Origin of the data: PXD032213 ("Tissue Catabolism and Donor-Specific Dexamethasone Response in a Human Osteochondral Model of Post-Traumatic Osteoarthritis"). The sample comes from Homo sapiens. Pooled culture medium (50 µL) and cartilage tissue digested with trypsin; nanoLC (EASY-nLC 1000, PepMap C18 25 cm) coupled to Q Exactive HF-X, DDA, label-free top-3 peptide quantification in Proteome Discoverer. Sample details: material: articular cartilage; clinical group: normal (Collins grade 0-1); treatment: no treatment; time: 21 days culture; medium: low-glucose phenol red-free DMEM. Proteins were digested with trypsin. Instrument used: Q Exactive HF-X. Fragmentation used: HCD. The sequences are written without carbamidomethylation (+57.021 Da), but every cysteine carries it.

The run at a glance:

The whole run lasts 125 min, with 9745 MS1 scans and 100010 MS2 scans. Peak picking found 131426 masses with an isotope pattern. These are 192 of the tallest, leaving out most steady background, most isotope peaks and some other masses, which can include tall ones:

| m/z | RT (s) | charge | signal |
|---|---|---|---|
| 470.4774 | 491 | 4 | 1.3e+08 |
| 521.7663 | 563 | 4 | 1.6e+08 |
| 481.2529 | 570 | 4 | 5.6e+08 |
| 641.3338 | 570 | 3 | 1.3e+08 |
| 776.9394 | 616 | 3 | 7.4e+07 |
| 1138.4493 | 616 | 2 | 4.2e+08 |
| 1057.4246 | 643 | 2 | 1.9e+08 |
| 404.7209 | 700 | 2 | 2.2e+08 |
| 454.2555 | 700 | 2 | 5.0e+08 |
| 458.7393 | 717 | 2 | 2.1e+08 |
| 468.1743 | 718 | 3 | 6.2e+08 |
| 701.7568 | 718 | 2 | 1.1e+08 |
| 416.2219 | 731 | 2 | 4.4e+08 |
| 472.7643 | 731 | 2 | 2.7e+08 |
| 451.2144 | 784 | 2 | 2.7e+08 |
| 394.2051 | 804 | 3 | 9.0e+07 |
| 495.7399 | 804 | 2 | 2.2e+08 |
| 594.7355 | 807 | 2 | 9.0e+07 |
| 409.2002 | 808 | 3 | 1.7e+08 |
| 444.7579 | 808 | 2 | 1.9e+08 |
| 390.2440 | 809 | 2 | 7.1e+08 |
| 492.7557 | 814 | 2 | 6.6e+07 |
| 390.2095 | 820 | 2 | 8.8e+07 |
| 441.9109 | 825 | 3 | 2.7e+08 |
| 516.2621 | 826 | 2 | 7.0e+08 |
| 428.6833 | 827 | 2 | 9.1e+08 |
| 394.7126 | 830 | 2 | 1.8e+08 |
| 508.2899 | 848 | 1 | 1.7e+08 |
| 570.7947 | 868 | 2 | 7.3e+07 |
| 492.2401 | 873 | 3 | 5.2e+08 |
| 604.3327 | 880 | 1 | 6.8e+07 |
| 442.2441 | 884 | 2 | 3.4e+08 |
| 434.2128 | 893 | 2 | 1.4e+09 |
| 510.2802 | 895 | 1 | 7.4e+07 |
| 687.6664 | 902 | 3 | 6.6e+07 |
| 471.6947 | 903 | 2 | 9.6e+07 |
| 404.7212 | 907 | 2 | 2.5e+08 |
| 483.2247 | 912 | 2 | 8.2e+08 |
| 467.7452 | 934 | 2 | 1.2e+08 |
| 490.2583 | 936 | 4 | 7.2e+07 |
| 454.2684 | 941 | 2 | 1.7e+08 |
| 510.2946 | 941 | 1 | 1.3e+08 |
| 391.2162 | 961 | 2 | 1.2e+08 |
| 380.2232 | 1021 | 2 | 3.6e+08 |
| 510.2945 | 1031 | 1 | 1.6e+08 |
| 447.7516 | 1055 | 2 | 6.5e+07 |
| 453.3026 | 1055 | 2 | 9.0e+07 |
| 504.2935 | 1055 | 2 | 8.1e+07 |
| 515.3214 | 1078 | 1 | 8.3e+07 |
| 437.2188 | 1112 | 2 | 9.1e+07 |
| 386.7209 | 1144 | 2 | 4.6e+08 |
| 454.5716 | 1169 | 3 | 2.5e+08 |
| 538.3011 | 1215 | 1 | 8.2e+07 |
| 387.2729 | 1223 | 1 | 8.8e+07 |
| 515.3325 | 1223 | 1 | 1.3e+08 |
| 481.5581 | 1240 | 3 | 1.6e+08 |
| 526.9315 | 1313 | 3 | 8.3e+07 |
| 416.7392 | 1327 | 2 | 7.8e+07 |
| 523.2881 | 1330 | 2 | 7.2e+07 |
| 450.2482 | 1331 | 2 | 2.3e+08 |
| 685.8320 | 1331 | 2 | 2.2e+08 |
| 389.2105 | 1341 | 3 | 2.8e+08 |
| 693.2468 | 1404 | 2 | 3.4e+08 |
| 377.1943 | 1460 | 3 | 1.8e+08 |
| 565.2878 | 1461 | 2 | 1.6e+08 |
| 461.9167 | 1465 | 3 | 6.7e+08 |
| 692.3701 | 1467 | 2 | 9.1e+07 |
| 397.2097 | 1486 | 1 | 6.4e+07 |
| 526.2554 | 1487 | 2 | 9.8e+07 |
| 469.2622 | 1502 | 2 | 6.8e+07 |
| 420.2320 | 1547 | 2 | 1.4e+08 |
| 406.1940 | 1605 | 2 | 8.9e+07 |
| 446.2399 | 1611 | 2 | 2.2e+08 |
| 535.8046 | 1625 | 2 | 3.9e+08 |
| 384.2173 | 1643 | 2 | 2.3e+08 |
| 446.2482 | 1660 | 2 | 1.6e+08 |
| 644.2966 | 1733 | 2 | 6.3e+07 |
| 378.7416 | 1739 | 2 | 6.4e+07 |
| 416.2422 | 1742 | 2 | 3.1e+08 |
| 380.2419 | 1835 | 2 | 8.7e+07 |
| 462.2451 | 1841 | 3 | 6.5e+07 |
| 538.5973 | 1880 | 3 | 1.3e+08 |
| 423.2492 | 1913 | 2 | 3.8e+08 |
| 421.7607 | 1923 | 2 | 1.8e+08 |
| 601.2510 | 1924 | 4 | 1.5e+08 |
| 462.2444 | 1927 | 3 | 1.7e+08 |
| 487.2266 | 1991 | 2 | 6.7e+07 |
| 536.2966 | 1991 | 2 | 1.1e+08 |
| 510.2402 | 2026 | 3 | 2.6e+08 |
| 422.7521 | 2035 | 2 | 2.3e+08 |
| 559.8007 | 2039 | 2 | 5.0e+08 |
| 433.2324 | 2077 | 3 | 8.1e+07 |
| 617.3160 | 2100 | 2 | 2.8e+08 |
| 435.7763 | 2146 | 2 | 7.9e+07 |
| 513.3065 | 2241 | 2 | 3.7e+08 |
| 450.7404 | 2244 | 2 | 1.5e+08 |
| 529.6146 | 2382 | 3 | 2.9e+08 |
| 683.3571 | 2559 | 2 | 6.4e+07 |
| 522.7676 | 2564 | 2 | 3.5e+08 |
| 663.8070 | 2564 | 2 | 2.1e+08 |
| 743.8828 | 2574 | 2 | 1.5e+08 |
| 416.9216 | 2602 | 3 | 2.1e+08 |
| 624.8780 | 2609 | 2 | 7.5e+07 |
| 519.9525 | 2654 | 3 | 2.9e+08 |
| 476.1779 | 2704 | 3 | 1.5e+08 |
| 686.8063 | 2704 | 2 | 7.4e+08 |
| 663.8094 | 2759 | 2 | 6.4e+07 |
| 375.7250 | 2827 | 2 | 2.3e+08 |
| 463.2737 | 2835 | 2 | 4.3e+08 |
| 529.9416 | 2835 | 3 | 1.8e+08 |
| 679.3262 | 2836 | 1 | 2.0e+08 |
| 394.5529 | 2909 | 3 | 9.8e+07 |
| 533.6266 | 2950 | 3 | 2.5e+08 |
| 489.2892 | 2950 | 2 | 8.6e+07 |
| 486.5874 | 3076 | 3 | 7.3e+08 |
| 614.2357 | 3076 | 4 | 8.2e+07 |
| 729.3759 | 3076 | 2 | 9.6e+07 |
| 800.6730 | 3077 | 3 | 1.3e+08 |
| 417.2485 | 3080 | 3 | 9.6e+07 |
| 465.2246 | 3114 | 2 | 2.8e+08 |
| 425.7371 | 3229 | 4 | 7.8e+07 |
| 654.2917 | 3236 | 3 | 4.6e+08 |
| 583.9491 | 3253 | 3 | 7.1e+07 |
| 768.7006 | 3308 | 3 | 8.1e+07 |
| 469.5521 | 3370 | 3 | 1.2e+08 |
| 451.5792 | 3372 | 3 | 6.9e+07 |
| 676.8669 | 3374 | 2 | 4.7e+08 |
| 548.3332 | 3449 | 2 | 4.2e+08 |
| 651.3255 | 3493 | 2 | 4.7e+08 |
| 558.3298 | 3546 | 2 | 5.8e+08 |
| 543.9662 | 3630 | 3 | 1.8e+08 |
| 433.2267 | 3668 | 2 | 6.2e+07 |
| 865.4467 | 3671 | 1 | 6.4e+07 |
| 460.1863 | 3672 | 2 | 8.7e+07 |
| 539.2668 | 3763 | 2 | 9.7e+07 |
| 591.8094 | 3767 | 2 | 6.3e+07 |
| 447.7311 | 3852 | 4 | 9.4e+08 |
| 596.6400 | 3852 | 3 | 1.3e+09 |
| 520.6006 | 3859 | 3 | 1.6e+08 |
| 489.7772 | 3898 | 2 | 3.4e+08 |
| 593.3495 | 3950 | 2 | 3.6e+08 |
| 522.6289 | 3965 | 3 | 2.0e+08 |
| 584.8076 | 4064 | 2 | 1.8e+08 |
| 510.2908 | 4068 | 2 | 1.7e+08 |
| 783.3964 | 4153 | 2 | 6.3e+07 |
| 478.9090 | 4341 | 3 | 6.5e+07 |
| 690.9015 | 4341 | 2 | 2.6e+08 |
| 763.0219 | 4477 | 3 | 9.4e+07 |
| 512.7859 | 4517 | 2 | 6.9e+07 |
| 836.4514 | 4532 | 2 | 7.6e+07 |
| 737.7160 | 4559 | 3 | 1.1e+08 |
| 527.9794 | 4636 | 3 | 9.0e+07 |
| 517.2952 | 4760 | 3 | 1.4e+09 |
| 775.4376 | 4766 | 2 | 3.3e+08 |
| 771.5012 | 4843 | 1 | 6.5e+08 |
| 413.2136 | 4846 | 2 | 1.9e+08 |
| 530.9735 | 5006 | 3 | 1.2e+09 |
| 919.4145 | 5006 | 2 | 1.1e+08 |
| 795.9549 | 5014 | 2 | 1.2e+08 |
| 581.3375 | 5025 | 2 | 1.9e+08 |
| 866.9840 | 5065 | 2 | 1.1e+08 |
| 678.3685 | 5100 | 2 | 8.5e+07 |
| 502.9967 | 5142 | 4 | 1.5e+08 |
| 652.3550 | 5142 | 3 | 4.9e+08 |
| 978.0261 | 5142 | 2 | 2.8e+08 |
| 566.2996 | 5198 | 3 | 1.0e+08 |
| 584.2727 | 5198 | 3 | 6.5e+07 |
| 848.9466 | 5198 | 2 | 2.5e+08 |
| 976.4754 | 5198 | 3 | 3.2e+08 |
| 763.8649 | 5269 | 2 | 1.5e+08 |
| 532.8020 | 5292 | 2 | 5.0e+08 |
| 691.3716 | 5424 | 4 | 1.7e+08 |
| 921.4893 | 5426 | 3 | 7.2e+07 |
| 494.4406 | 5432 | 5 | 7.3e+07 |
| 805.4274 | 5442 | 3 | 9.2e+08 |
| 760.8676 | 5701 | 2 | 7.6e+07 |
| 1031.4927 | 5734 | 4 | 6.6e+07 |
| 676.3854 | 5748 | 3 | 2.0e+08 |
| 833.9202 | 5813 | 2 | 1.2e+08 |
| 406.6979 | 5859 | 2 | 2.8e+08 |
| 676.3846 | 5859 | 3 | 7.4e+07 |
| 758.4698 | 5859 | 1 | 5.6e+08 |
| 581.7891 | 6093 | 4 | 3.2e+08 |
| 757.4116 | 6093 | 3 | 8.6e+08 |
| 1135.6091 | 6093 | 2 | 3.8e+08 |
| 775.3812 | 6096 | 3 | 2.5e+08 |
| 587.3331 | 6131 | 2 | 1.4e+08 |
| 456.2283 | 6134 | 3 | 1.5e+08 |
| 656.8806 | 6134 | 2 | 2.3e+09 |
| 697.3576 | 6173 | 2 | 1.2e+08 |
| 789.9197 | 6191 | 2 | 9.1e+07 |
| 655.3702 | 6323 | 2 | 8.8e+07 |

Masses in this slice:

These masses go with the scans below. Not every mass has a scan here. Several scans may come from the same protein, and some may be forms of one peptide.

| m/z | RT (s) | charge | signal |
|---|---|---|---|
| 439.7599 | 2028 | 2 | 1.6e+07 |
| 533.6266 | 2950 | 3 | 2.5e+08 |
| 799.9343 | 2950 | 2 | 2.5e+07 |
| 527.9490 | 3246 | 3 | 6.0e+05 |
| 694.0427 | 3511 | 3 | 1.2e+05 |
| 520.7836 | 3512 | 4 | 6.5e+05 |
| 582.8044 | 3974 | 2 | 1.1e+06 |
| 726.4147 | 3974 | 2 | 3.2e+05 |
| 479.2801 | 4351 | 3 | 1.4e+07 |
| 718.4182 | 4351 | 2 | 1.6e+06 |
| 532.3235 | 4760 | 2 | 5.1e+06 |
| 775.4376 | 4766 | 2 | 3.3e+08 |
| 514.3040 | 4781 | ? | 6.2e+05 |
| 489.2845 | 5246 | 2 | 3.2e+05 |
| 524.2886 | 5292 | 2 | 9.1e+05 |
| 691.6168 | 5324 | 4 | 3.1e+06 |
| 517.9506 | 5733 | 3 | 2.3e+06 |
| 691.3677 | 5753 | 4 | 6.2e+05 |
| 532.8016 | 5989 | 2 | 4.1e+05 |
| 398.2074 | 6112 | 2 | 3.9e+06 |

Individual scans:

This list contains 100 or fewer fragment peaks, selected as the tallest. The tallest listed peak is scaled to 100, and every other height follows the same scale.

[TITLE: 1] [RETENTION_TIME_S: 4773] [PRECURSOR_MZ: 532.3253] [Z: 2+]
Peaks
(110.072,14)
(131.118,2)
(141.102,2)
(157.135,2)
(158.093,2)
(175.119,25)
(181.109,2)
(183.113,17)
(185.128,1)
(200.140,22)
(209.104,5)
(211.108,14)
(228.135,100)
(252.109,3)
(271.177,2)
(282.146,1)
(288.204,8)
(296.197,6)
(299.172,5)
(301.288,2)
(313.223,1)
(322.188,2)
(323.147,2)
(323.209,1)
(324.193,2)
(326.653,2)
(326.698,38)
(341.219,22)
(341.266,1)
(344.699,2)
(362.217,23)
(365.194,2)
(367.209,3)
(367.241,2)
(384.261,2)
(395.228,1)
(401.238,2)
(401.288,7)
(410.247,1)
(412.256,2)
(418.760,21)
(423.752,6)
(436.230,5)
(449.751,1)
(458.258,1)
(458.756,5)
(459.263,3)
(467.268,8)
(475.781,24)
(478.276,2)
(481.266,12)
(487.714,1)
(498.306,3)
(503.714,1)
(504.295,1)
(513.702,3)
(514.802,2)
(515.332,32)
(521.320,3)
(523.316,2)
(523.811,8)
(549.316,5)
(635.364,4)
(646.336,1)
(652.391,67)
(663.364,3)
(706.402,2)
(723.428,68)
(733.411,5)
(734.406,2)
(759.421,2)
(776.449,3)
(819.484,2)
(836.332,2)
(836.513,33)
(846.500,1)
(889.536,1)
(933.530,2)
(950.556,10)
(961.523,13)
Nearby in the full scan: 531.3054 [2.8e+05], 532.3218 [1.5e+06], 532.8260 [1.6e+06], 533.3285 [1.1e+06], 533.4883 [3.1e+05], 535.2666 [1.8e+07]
What each peak is: 175.12 y1 +R | 288.20 y2 +L | 401.29 y3 +I | 515.33 y4 +N | 652.39 y5 +H | 326.70 y5^2+ | 723.43 y6 +A | 362.22 y6^2+ | 836.51 y7 +L | 418.76 y7^2+ | 950.56 y8 +N | 475.78 y8^2+ | 228.14 b2 +LN | 341.22 b3 +L | 412.26 b4 +A | 549.32 b5 +H | 663.36 b6 +N | 776.45 b7 +I | 889.54 b8 +L | 158.09 y1-NH3 | 271.18 y2-NH3 | 384.26 y3-NH3 | 498.31 y4-NH3 | 635.36 y5-NH3 | 706.40 y6-NH3 | 819.48 y7-NH3 | 410.25 y7-NH3^2+ | 933.53 y8-NH3 | 467.27 y8-NH3^2+ | 211.11 b2-NH3 | 323.21 b3-H2O | 324.19 b3-NH3 | 395.23 b4-NH3 | 646.34 b6-NH3 | 759.42 b7-NH3 | 200.14 a2 | 313.22 a3 | 521.32 a5 | 523.32 precursor-H2O^2+ | 523.81 precursor-NH3^2+ | 157.14 internal-LA-CO | 181.11 internal-AH-CO | 185.13 internal-LA | 209.10 internal-AH | 252.11 internal-HN | 299.17 internal-NLA | 322.19 internal-LAH | 323.15 internal-AHN | 365.19 internal-HNI | 436.23 internal-NLAH | 478.28 internal-HNIL | 110.07 immonium H
Candidates, best first:
* LNLAHNILR | very strong, 99%
Protein: Prolargin (PRELP, P51888)

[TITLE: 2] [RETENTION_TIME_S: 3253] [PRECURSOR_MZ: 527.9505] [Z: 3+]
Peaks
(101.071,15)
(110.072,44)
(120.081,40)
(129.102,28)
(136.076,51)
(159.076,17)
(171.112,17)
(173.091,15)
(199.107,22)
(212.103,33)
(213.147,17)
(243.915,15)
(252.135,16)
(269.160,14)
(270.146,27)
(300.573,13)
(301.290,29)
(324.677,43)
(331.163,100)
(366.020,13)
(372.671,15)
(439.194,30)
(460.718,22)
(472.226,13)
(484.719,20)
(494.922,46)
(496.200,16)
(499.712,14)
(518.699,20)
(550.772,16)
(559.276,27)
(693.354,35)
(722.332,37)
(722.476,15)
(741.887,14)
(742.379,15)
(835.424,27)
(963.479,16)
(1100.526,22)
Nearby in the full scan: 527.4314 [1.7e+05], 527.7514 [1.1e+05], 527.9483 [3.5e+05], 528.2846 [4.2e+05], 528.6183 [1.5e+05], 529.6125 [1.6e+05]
What each peak is: 331.16 y3 +SN[-17.0265]K | 559.28 y5 +LD | 722.33 y6 +Y | 835.42 y7 +L | 963.48 y8 +Q | 1100.53 y9 +H | 550.77 y9^2+ | 693.35 y12^2+ +TAI | 741.89 y13^2+ +P | 494.92 y13^3+ | 129.10 y1-H2O | 252.14 internal-PTA-H2O | 270.15 internal-PTA | 101.07 immonium Q | 110.07 immonium H | 136.08 immonium Y
Candidates, best first:
* VPTAIHQLYLDSN[-17.0265]K | moderate, 75%
Protein: Prolargin (PRELP, P51888), if the peptide is right

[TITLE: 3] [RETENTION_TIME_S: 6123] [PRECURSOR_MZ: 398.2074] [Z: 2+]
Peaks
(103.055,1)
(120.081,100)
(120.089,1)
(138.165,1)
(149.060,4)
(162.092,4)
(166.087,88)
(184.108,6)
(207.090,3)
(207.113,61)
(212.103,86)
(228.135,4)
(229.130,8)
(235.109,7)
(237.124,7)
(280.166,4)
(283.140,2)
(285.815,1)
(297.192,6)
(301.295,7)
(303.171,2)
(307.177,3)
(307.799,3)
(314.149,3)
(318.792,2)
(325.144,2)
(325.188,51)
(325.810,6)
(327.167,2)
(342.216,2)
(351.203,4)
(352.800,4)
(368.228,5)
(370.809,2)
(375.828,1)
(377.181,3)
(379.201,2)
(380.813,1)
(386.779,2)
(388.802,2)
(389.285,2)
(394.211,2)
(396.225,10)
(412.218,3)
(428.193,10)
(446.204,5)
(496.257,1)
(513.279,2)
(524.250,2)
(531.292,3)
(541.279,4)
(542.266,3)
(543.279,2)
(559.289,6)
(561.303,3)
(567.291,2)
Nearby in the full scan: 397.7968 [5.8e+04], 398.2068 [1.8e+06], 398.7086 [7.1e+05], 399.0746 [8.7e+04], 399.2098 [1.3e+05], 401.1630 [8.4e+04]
What each peak is: 166.09 y1 +F | 237.12 y2 +A | 561.30 y5 +PNL | 235.11 b2 +SF | 446.20 b4 +PN | 559.29 b5 +L | 314.15 b3-H2O | 428.19 b4-H2O | 541.28 b5-H2O | 542.27 b5-NH3 | 207.11 a2 | 531.29 a5 | 184.11 internal-PN-CO | 212.10 internal-PN | 228.14 internal-NL | 325.19 internal-PNL | 396.23 internal-PNLA | 120.08 immonium F
Candidates, best first:
* SFPNLAF | strong, 85%
Protein: Prolargin (PRELP, P51888)

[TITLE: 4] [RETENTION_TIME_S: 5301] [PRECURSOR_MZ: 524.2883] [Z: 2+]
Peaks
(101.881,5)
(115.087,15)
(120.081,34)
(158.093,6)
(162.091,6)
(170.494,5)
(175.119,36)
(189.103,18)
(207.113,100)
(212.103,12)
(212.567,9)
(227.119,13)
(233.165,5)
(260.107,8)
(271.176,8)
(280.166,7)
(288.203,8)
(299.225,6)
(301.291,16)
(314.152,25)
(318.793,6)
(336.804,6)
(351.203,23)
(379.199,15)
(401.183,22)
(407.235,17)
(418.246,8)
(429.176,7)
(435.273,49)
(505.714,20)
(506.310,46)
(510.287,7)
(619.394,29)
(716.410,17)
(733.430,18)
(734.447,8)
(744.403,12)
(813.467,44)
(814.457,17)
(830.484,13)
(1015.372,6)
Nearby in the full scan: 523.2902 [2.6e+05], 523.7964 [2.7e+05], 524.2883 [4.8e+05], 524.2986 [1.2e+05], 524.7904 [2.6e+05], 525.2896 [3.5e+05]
What each peak is: -
Candidates, best first: no peptide assigned

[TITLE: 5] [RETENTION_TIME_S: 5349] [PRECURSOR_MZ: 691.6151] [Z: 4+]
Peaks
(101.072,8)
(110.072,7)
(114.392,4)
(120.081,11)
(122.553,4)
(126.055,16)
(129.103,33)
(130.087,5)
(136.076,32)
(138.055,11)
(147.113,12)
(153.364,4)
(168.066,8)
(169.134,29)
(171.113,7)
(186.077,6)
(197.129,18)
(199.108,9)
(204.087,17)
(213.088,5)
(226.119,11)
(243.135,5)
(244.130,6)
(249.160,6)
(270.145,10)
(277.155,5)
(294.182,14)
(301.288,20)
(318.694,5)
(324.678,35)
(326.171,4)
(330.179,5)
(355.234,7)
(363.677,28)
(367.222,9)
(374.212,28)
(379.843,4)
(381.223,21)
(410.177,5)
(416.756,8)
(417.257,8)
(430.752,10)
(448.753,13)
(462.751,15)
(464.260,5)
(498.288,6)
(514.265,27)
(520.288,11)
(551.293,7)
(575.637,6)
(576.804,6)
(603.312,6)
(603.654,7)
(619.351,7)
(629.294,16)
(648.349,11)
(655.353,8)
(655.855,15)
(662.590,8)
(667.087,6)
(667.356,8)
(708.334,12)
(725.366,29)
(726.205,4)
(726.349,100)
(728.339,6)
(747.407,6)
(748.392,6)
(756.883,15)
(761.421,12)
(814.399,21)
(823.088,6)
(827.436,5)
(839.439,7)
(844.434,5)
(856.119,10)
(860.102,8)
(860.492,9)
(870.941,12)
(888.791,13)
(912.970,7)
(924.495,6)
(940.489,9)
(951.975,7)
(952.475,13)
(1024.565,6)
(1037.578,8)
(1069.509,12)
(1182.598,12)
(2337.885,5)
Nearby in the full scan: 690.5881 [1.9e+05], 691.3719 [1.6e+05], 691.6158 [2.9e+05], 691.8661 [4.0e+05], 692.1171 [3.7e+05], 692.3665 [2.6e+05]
What each peak is: 147.11 y1 +K | 294.18 y2 +F | 514.27 y4 +GY | 629.29 y5 +N[+0.9840] | 726.35 y6 +P | 363.68 y6^2+ | 839.44 y7 +I | 940.49 y8 +T | 1069.51 y9 +E | 1182.60 y10 +I | 655.86 y11^2+ +K | 756.88 y13^2+ +SN[+0.9840] | 814.40 y14^2+ +D | 870.94 y15^2+ +L | 952.48 y16^2+ +Y | 888.79 y23^3+ | 197.13 b2 +VP | 619.35 b6 | 747.41 b7 +Q | 374.21 b7^2+ | 860.49 b8 +L | 430.75 b8^2+ | 129.10 y1-H2O | 130.09 y1-NH3 | 277.16 y2-NH3 | 169.13 a2 | 171.11 internal-PT-CO | 199.11 internal-PT | 213.09 internal-PN[+0.9840] | 243.14 internal-IE | 244.13 internal-N[+0.9840]K | 270.15 internal-PTA | 326.17 internal-IPN[+0.9840] | 520.29 internal-PTAIH | 648.35 internal-PTAIHQ | 101.07 immonium Q | 110.07 immonium H | 120.08 immonium F | 136.08 immonium Y
Candidates, best first:
* VPTAIHQLYLDSN[+0.9840]KIETIPN[+0.9840]GYFK | very strong, 98%
Protein: Prolargin (PRELP, P51888)

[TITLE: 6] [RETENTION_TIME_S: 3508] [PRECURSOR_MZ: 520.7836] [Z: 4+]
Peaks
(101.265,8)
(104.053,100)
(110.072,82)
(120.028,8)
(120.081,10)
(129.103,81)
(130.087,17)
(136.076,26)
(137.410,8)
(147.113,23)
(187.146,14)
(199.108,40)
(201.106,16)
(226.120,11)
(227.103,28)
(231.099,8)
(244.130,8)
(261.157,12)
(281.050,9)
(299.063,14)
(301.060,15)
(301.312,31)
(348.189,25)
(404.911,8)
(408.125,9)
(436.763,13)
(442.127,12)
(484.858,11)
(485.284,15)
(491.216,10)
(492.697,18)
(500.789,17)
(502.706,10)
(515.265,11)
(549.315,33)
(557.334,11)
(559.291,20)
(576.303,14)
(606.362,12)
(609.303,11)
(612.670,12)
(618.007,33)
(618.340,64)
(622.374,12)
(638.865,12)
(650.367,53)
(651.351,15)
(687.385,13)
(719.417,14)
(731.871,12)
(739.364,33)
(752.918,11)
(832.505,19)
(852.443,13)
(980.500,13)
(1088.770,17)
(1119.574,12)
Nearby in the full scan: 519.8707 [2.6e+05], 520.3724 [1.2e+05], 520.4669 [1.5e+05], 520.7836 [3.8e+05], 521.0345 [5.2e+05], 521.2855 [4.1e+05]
What each peak is: 147.11 y1 +K | 261.16 y2 +N | 348.19 y3 +S | 576.30 y5 +LD | 739.36 y6 +Y | 852.44 y7 +L | 980.50 y8 +Q | 559.29 y9^2+ +H | 651.35 y11^2+ +AI | 618.01 y16^3+ | 650.37 y17^3+ +P | 752.92 b13^2+ | 129.10 y1-H2O | 130.09 y1-NH3 | 244.13 y2-NH3 | 201.11 a2 | 199.11 internal-PT | 622.37 internal-PRVPTA | 104.05 immonium M | 110.07 immonium H | 136.08 immonium Y | 618.34 y16^3+ M+1
Candidates, best first:
* MPPRVPTAIHQLYLDSNK | very strong, 99%
Protein: Prolargin (PRELP, P51888)

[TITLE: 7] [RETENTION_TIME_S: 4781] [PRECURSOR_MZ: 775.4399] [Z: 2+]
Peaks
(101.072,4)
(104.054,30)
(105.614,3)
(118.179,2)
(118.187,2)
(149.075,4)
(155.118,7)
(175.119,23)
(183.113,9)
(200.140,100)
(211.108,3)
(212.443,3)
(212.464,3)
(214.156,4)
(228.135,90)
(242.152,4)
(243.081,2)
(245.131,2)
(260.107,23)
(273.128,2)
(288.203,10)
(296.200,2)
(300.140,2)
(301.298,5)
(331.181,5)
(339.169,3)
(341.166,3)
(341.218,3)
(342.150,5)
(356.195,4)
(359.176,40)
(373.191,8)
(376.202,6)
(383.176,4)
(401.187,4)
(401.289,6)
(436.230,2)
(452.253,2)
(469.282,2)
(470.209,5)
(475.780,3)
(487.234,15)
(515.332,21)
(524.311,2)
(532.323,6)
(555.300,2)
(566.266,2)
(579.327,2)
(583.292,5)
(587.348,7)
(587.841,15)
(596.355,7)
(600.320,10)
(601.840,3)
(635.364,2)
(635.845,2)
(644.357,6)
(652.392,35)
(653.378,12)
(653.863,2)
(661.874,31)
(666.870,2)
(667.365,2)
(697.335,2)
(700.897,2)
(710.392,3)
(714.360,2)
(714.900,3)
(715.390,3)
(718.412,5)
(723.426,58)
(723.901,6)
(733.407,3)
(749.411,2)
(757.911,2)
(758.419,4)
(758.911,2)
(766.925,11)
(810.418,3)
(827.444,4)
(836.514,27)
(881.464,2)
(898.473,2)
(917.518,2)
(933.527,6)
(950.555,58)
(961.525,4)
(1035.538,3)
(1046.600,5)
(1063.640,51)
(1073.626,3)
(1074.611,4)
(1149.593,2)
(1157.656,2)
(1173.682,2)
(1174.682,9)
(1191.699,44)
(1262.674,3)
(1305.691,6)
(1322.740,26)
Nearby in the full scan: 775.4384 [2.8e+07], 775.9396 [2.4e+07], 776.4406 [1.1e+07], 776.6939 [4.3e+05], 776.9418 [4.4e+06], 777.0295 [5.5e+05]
Relative to scan 1, the neutral mass is about 486.23 Da heavier. Recurring here: scan 1's y2, y3, y4, y5, y6, y7, y8 and y8^2+. Moved by the same mass: scan 1's b2 to 714.36 (b6 here), b3 to 827.44 (b7 here), b5 to 1035.54 (b9 here), b6 to 1149.59 (b10 here), b7 to 1262.67 (b11 here).
What each peak is: 175.12 y1 +R | 288.20 y2 +L | 401.29 y3 +I | 515.33 y4 +N | 652.39 y5 +H | 723.43 y6 +A | 836.51 y7 +L | 950.56 y8 +N | 475.78 y8^2+ | 1063.64 y9 +L | 532.32 y9^2+ | 1191.70 y10 +Q | 596.36 y10^2+ | 1322.74 y11 +M | 661.87 y11^2+ | 718.41 y12^2+ +L | 228.14 b2 +NL | 359.18 b3 +M | 487.23 b4 +Q | 600.32 b5 +L | 714.36 b6 +N | 827.44 b7 +L | 1035.54 b9 +AH | 1149.59 b10 +N | 1262.67 b11 +I | 635.36 y5-NH3 | 933.53 y8-NH3 | 1174.68 y10-NH3 | 587.84 y10-NH3^2+ | 211.11 b2-NH3 | 341.17 b3-H2O | 342.15 b3-NH3 | 470.21 b4-NH3 | 583.29 b5-NH3 | 697.34 b6-NH3 | 810.42 b7-NH3 | 881.46 b8-NH3 | 200.14 a2 | 331.18 a3 | 766.93 precursor-NH3^2+ | 214.16 internal-QL-CO | 242.15 internal-QL | 245.13 internal-LM | 260.11 internal-MQ | 341.22 internal-LNL | 356.20 internal-QLN | 373.19 internal-LMQ | 436.23 internal-NLAH | 469.28 internal-QLNL | 101.07 immonium Q | 104.05 immonium M
Candidates, best first:
* NLMQLNLAHNILR | very strong, 99%
Protein: Prolargin (PRELP, P51888)

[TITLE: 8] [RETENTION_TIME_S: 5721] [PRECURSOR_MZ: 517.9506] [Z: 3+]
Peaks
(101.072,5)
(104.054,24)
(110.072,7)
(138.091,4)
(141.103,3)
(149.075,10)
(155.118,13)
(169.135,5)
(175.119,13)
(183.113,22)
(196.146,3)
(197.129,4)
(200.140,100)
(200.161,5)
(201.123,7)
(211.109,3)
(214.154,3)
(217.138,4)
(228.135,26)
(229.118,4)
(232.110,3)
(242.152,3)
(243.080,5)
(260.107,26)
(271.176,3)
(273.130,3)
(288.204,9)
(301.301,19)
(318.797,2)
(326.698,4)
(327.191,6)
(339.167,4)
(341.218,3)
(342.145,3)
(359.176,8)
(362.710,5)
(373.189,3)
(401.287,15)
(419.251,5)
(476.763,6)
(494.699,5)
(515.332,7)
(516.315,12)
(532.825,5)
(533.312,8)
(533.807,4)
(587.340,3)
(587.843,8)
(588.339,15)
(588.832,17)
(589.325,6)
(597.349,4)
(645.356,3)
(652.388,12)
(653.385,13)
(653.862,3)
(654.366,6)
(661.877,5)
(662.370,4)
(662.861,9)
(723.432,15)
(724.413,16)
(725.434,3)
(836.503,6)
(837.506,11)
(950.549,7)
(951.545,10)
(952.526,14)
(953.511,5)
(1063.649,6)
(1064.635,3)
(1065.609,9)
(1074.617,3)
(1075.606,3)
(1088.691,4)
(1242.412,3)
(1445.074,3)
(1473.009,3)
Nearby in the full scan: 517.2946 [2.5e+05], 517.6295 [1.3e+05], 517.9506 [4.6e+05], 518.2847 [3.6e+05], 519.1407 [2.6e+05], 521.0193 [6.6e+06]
Compared with scan 7, the neutral mass is about 1.96 Da heavier. Shared peaks include that scan's b2, b3, y1, y2 and y3. Shifted by that mass, divided by the ion's charge: that scan's y8 to 952.53, y8^2+ to 476.76, y9 to 1065.61, y9^2+ to 533.31, y11^2+ to 662.86.
What each peak is: 175.12 y1 +R | 288.20 y2 +L | 401.29 y3 +I | 516.32 y4 +N[+0.9840] | 327.19 y5^2+ +H | 724.41 y6 +A | 362.71 y6^2+ | 419.25 y7^2+ +L | 952.53 y8 +N[+0.9840] | 476.76 y8^2+ | 1065.61 y9 +L | 533.31 y9^2+ | 662.86 y11^2+ +MQ | 228.14 b2 +NL | 359.18 b3 +M | 271.18 y2-NH3 | 211.11 b2-NH3 | 200.14 a2 | 201.12 internal-LN[+0.9840]-CO | 214.15 internal-QL-CO | 229.12 internal-LN[+0.9840] | 242.15 internal-QL | 260.11 internal-MQ | 373.19 internal-LMQ | 101.07 immonium Q | 104.05 immonium M | 110.07 immonium H
Candidates, best first:
* NLMQLN[+0.9840]LAHN[+0.9840]ILR | very strong, 99%
Protein: Prolargin (PRELP, P51888)

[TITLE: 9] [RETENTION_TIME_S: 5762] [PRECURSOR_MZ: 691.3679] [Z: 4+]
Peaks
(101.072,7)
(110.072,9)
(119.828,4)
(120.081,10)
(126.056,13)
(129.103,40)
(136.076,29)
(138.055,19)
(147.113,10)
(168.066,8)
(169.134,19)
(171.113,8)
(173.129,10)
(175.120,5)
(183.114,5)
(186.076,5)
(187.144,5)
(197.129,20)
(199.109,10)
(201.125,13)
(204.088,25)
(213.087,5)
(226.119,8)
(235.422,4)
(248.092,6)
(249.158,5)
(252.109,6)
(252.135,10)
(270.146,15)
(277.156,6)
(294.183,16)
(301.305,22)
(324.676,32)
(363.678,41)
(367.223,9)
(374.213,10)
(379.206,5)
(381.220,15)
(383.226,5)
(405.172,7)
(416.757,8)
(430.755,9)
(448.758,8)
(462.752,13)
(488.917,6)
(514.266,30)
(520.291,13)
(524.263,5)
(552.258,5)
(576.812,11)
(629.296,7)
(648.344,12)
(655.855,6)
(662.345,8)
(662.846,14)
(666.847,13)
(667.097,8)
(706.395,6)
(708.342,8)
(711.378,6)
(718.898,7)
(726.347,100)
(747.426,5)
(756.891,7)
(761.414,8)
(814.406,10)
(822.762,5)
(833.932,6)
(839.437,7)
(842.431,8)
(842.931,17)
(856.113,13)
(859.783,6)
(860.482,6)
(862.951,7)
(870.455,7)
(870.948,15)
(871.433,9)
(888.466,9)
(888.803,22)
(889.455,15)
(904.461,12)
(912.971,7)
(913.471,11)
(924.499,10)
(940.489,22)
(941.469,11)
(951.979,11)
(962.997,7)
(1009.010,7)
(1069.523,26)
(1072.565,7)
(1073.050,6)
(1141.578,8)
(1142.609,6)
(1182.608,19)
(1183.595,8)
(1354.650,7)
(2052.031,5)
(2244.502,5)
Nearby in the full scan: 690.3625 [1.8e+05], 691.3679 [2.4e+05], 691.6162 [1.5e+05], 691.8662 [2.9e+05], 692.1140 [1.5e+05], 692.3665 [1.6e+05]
Relative to scan 5, this peptide measures about 0.99 Da lighter. Recurring here: that scan's y5, y6, y6^2+, y7, y8, y9, y10 and y11^2+. Moved by the same mass, divided by the ion's charge: that scan's y15^2+ to 870.46, y16^2+ to 951.98, y23^3+ to 888.47.
What each peak is: 147.11 y1 +K | 294.18 y2 +F | 514.27 y4 +GY | 629.30 y5 +N[+0.9840] | 726.35 y6 +P | 363.68 y6^2+ | 839.44 y7 +I | 940.49 y8 +T | 1069.52 y9 +E | 1182.61 y10 +I | 655.86 y11^2+ +K | 870.46 y15^2+ | 951.98 y16^2+ +Y | 1072.57 y18^2+ +QL | 856.11 y22^3+ | 888.47 y23^3+ +P | 197.13 b2 +VP | 747.43 b7 | 374.21 b7^2+ | 430.76 b8^2+ +L | 129.10 y1-H2O | 277.16 y2-NH3 | 169.13 a2 | 252.14 internal-PTA-H2O | 270.15 internal-PTA | 520.29 internal-PTAIH | 101.07 immonium Q | 110.07 immonium H | 120.08 immonium F | 136.08 immonium Y | 888.80 y23^3+ M+1
Candidates, best first:
* VPTAIHQLYLDSNKIETIPN[+0.9840]GYFK | very strong, 99%
Protein: Prolargin (PRELP, P51888)

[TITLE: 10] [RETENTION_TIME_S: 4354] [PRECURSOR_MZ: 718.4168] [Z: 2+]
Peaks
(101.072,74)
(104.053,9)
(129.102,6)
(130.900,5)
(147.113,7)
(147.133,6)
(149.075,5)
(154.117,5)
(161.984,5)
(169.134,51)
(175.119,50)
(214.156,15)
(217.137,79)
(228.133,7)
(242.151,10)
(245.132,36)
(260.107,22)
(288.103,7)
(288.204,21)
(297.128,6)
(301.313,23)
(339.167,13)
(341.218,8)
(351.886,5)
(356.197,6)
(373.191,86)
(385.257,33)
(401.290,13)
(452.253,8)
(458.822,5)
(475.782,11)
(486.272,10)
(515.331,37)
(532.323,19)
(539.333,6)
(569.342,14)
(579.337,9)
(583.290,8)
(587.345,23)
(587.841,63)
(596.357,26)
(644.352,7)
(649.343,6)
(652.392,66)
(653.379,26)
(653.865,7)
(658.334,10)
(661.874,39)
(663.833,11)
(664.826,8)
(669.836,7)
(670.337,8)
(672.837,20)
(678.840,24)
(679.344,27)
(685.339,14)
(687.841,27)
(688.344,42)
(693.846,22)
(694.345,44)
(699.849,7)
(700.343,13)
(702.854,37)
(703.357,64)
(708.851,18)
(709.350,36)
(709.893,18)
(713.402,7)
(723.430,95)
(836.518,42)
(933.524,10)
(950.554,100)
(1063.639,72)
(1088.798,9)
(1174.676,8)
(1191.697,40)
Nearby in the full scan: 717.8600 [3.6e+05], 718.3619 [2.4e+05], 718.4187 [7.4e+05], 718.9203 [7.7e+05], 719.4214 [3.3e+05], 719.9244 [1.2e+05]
Relative to scan 7, the neutral mass is about 114.05 Da lighter. Recurring here: that scan's y7, y8, y8^2+, y9, y9^2+, y10, y10^2+ and y11^2+. Shifted by that mass: that scan's b3 to 245.13 (b2 here), b4 to 373.19 (b3 here), b5 to 486.27 (b4 here), b7 to 713.40 (b6 here).
What each peak is: 175.12 y1 +R | 288.20 y2 +L | 401.29 y3 +I | 515.33 y4 +N | 652.39 y5 +H | 723.43 y6 +A | 836.52 y7 +L | 950.55 y8 +N | 475.78 y8^2+ | 1063.64 y9 +L | 532.32 y9^2+ | 1191.70 y10 +Q | 596.36 y10^2+ | 661.87 y11^2+ +M | 245.13 b2 +LM | 373.19 b3 +Q | 486.27 b4 +L | 713.40 b6 +NL | 933.52 y8-NH3 | 1174.68 y10-NH3 | 587.84 y10-NH3^2+ | 583.29 b5-NH3 | 452.25 b8-H2O^2+ | 217.14 a2 | 214.16 internal-QL-CO | 228.13 internal-LN | 242.15 internal-QL | 260.11 internal-MQ | 341.22 internal-LNL | 101.07 immonium Q | 104.05 immonium M
Candidates, best first:
* LMQLNLAHNILR | very strong, 99%
Protein: Prolargin (PRELP, P51888)

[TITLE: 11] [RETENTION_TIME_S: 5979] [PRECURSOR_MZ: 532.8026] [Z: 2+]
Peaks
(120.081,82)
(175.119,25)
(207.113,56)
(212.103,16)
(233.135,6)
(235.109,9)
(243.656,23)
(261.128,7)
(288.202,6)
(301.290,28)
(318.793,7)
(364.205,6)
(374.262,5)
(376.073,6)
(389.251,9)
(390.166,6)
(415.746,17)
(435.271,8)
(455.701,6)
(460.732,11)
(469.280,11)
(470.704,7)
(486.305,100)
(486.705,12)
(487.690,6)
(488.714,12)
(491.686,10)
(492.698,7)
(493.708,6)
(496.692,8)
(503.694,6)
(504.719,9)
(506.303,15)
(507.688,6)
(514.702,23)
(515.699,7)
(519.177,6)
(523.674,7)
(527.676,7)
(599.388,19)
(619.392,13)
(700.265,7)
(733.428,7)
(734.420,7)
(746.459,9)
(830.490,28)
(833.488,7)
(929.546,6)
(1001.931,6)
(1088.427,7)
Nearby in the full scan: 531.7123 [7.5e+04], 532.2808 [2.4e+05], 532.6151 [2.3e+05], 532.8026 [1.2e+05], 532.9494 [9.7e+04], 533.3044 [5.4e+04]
Relative to scan 3, the neutral mass is about 269.19 Da heavier. Shared peaks include that scan's b2. Moved by the same mass: scan 3's y1 to 435.27 (y3 here), y2 to 506.30 (y4 here), y5 to 830.49 (y7 here).
What each peak is: 175.12 y1 +R | 288.20 y2 +I | 435.27 y3 +F | 506.30 y4 +A | 619.39 y5 +L | 733.43 y6 +N | 830.49 y7 +P | 415.75 y7^2+ | 235.11 b2 +SF | 207.11 a2 | 120.08 immonium F
Candidates, best first:
* SFPNLAFIR | very strong, 99%
Protein: Prolargin (PRELP, P51888)

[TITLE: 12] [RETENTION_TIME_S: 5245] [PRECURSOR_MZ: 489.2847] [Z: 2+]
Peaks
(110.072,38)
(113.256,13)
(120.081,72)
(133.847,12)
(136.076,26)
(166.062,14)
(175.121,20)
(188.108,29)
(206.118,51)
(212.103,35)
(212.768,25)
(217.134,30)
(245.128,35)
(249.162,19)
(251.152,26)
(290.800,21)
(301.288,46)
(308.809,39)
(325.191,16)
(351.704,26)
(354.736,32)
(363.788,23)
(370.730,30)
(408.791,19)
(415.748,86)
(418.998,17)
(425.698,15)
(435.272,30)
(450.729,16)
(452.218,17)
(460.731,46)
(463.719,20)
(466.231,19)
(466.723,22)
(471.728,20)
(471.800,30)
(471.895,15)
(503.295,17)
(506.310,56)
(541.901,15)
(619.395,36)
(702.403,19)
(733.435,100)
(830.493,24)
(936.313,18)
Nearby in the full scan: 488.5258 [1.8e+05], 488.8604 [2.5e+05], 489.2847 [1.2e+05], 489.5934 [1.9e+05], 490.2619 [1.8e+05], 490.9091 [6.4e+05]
Against scan 11, the neutral mass is about 87.04 Da lighter. The peaks in common include scan 11's y1, y3, y4, y5, y6, y7 and y7^2+.
What each peak is: 175.12 y1 +R | 435.27 y3 +FI | 506.31 y4 +A | 619.40 y5 +L | 733.44 y6 +N | 830.49 y7 +P | 415.75 y7^2+ | 245.13 b2 +FP | 217.13 a2 | 120.08 immonium F
Candidates, best first:
* FPNLAFIR | very strong, 99%
Protein: Prolargin (PRELP, P51888)

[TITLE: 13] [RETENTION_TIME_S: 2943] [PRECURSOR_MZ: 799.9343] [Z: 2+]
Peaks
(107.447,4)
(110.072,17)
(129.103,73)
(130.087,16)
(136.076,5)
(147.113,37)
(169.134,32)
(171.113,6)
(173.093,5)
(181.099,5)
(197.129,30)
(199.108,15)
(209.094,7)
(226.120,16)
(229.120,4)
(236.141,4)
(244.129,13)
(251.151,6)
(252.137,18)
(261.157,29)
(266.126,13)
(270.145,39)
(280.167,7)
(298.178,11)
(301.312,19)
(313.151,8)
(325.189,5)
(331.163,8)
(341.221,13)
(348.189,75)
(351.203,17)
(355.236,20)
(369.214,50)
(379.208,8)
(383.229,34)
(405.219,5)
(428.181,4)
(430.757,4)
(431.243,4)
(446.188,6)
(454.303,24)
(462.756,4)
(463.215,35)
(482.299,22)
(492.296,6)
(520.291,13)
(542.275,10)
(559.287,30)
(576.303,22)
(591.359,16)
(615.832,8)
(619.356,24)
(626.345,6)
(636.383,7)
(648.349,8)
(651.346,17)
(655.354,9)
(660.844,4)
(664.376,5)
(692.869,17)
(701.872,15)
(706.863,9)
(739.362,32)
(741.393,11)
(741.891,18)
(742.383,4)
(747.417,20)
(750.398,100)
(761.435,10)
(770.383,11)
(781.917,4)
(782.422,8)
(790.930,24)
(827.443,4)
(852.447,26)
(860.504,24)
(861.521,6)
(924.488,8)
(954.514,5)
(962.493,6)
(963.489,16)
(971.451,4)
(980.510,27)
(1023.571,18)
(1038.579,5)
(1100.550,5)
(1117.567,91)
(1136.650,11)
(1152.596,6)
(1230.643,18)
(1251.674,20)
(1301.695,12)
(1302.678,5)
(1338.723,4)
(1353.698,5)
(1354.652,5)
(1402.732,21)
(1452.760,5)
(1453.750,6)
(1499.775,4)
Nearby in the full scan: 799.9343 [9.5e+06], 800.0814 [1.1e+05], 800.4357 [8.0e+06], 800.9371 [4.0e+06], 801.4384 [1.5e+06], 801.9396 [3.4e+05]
Compared with scan 6, the neutral mass is about 481.25 Da lighter. Shared peaks include scan 6's y2, y3, y5, y6, y7, y8, y9^2+ and y11^2+.
What each peak is: 147.11 y1 +K | 261.16 y2 +N | 348.19 y3 +S | 463.22 y4 +D | 576.30 y5 +L | 739.36 y6 +Y | 852.45 y7 +L | 980.51 y8 +Q | 1117.57 y9 +H | 559.29 y9^2+ | 1230.64 y10 +I | 615.83 y10^2+ | 1301.70 y11 +A | 651.35 y11^2+ | 1402.73 y12 +T | 701.87 y12^2+ | 1499.78 y13 +P | 750.40 y13^2+ | 197.13 b2 +VP | 298.18 b3 +T | 369.21 b4 +A | 482.30 b5 +I | 619.36 b6 +H | 747.42 b7 +Q | 860.50 b8 +L | 430.76 b8^2+ | 1023.57 b9 +Y | 1136.65 b10 +L | 1251.67 b11 +D | 626.35 b11^2+ | 1338.72 b12 +S | 1452.76 b13 +N | 129.10 y1-H2O | 130.09 y1-NH3 | 244.13 y2-NH3 | 331.16 y3-NH3 | 446.19 y4-NH3 | 962.49 y8-H2O | 963.49 y8-NH3 | 1100.55 y9-NH3 | 692.87 y12-H2O^2+ | 741.39 y13-H2O^2+ | 741.89 y13-NH3^2+ | 280.17 b3-H2O | 351.20 b4-H2O | 660.84 b12-H2O^2+ | 169.13 a2 | 341.22 a4 | 454.30 a5 | 591.36 a6 | 790.93 precursor-H2O^2+ | 171.11 internal-PT-CO | 173.09 internal-TA | 181.10 internal-PT-H2O | 199.11 internal-PT | 229.12 internal-LD | 251.15 internal-IH | 252.14 internal-PTA-H2O | 266.13 internal-HQ | 270.15 internal-PTA | 379.21 internal-IHQ | 383.23 internal-PTAI | 492.30 internal-IHQL | 520.29 internal-PTAIH | 542.28 internal-HQLY | 648.35 internal-PTAIHQ | 110.07 immonium H | 136.08 immonium Y
Candidates, best first:
* VPTAIHQLYLDSNK | very strong, 99%
Protein: Prolargin (PRELP, P51888)

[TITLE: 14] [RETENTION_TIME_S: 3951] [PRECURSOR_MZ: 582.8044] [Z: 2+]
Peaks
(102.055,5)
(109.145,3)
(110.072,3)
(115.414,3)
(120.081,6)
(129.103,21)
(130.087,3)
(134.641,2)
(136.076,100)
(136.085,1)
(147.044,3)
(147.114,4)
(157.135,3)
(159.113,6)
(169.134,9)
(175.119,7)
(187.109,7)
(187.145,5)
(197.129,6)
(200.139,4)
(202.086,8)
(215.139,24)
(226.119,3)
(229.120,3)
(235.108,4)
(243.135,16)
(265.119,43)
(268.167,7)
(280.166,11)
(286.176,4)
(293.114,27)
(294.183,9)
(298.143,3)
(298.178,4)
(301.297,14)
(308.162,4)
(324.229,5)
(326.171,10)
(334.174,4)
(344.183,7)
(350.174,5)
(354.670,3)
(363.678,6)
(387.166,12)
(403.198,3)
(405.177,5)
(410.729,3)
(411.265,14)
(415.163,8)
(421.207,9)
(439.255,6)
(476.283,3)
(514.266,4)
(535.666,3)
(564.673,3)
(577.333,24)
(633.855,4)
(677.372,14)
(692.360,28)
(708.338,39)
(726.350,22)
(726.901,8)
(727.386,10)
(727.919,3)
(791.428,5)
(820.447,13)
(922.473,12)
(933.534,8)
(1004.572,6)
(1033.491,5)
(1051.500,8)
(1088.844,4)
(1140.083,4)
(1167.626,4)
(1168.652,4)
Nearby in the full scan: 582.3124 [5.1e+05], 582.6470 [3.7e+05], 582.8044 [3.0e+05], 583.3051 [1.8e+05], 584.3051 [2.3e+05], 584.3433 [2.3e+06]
Against scan 9, the neutral mass is about 1597.85 Da lighter. Recurring here: scan 9's y1, y2 and y4.
What each peak is: 147.11 y1 +K | 294.18 y2 +F | 514.27 y4 +GY | 708.34 y6 +PN[-17.0265] | 354.67 y6^2+ | 922.47 y8 +TI | 243.14 b2 +IE | 344.18 b3 +T | 129.10 y1-H2O | 130.09 y1-NH3 | 326.17 b3-H2O | 439.26 b4-H2O | 215.14 a2 | 308.16 internal-IPN[-17.0265] | 415.16 internal-PN[-17.0265]GY | 102.06 immonium E | 120.08 immonium F | 136.08 immonium Y
Candidates, best first:
* IETIPN[-17.0265]GYFK | moderate, 70%
Protein: Prolargin (PRELP, P51888), if the peptide is right

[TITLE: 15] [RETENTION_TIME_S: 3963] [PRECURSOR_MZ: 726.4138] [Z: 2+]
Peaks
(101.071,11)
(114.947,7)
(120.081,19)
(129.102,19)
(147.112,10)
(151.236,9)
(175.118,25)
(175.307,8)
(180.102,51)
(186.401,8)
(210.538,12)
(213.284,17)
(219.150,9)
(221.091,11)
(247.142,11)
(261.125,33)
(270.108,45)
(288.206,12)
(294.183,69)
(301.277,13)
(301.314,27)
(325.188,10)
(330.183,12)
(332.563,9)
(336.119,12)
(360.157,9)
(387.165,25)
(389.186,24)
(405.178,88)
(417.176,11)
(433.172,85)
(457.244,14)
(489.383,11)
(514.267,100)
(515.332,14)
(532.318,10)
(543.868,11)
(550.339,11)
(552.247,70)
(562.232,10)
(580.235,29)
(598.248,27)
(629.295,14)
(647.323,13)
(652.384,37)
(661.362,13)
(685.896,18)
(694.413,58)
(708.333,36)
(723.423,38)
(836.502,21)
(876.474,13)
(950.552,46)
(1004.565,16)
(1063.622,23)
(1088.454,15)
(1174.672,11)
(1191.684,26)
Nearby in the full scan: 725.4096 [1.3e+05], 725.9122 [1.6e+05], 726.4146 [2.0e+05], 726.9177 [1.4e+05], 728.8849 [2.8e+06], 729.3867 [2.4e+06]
Relative to scan 10, the neutral mass is about 15.99 Da heavier. The peaks in common include scan 10's y4, y5, y6, y7, y8, y9, y9^2+ and y10. Shifted by that mass: scan 10's b2 to 261.13, b3 to 389.19.
What each peak is: 175.12 y1 +R | 288.21 y2 +L | 515.33 y4 +NI | 652.38 y5 +H | 723.42 y6 +A | 836.50 y7 +L | 950.55 y8 +N | 1063.62 y9 +L | 532.32 y9^2+ | 1191.68 y10 +Q | 261.13 b2 +LM[+15.9949] | 389.19 b3 +Q | 1174.67 y10-NH3 | 661.36 y11-NH3^2+ | 325.19 b3-CH4SO | 694.41 precursor-CH4SO^2+ | 101.07 immonium Q
Candidates, best first:
* LM[+15.9949]QLNLAHNILR | very strong, 99%
Protein: Prolargin (PRELP, P51888)

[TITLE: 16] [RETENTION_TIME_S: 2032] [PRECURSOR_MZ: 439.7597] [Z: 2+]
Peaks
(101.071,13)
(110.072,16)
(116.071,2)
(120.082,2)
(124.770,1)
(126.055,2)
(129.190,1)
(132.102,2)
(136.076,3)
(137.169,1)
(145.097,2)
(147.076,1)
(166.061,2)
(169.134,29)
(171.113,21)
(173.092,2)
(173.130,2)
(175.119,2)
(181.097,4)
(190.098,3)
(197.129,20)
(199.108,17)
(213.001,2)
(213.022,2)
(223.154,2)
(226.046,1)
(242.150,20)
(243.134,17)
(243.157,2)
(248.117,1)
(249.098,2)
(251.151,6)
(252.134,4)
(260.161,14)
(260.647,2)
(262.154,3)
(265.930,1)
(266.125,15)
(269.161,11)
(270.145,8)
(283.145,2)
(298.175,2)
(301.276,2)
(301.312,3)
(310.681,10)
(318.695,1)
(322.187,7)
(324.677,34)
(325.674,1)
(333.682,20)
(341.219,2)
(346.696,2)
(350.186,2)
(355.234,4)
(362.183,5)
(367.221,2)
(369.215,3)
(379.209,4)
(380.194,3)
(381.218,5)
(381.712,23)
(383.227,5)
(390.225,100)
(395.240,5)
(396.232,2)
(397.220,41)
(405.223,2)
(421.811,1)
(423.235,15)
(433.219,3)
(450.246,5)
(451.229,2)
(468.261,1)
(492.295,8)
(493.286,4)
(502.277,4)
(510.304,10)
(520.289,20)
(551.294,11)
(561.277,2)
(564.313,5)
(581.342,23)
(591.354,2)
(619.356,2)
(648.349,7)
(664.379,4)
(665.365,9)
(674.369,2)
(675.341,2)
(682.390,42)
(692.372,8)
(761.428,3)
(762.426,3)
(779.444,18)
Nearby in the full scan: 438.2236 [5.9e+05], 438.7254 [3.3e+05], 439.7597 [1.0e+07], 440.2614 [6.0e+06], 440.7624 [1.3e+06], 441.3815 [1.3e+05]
Relative to scan 13, this peptide measures about 720.35 Da lighter. The peaks in common include scan 13's b2, b3, b4 and b6. Moved by the same mass: that scan's y7 to 132.10 (y1 here), y8 to 260.16 (y2 here), y9 to 397.22 (y3 here), y10 to 510.30 (y4 here), y11 to 581.34 (y5 here).
What each peak is: 132.10 y1 +L | 260.16 y2 +Q | 397.22 y3 +H | 510.30 y4 +I | 581.34 y5 +A | 682.39 y6 +T | 779.44 y7 +P | 390.23 y7^2+ | 197.13 b2 +VP | 298.18 b3 +T | 369.22 b4 +A | 619.36 b6 +IH | 242.15 y2-H2O | 243.13 y2-NH3 | 379.21 y3-H2O | 380.19 y3-NH3 | 492.30 y4-H2O | 564.31 y5-NH3 | 664.38 y6-H2O | 665.37 y6-NH3 | 761.43 y7-H2O | 381.22 y7-H2O^2+ | 381.71 y7-NH3^2+ | 169.13 a2 | 341.22 a4 | 145.10 internal-TA-CO | 171.11 internal-PT-CO | 173.09 internal-TA | 181.10 internal-PT-H2O | 199.11 internal-PT | 223.15 internal-IH-CO | 251.15 internal-IH | 252.13 internal-PTA-H2O | 266.13 internal-HQ | 270.15 internal-PTA | 322.19 internal-AIH | 383.23 internal-PTAI | 423.24 internal-TAIH | 450.25 internal-AIHQ | 520.29 internal-PTAIH | 648.35 internal-PTAIHQ | 101.07 immonium Q | 110.07 immonium H
Candidates, best first:
* VPTAIHQL | very strong, 99%
Protein: Prolargin (PRELP, P51888)

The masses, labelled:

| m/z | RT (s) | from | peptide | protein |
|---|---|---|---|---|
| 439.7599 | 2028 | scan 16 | VPTAIHQL | PRELP |
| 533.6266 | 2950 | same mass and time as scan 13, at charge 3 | VPTAIHQLYLDSNK | PRELP |
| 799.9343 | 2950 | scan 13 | VPTAIHQLYLDSNK | PRELP |
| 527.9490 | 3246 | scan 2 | VPTAIHQLYLDSN[-17.0265]K (uncertain) | PRELP, if the peptide is right |
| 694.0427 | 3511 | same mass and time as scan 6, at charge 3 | MPPRVPTAIHQLYLDSNK | PRELP |
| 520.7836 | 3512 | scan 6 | MPPRVPTAIHQLYLDSNK | PRELP |
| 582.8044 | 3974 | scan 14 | IETIPN[-17.0265]GYFK (uncertain) | PRELP, if the peptide is right |
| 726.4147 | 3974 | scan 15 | LM[+15.9949]QLNLAHNILR | PRELP |
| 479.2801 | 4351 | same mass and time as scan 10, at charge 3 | LMQLNLAHNILR | PRELP |
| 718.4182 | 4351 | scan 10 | LMQLNLAHNILR | PRELP |
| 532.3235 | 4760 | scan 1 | LNLAHNILR | PRELP |
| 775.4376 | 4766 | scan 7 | NLMQLNLAHNILR | PRELP |
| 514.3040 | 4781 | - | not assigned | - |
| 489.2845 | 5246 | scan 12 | FPNLAFIR | PRELP |
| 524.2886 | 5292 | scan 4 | not assigned | - |
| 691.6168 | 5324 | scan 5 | VPTAIHQLYLDSN[+0.9840]KIETIPN[+0.9840]GYFK | PRELP |
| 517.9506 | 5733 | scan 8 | NLMQLN[+0.9840]LAHN[+0.9840]ILR | PRELP |
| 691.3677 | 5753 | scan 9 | VPTAIHQLYLDSNKIETIPN[+0.9840]GYFK | PRELP |
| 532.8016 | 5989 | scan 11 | SFPNLAFIR | PRELP |
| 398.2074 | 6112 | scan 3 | SFPNLAF | PRELP |

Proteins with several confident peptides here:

- Scans 1, 3, 5, 6, 7, 8, 9, 10, 11, 12, 13, 15 and 16: 10 peptides of Prolargin (PRELP, P51888). These scans cover residues 222-234 and 236-272 of its 382 residues. Scans 2 and 14 may belong here too.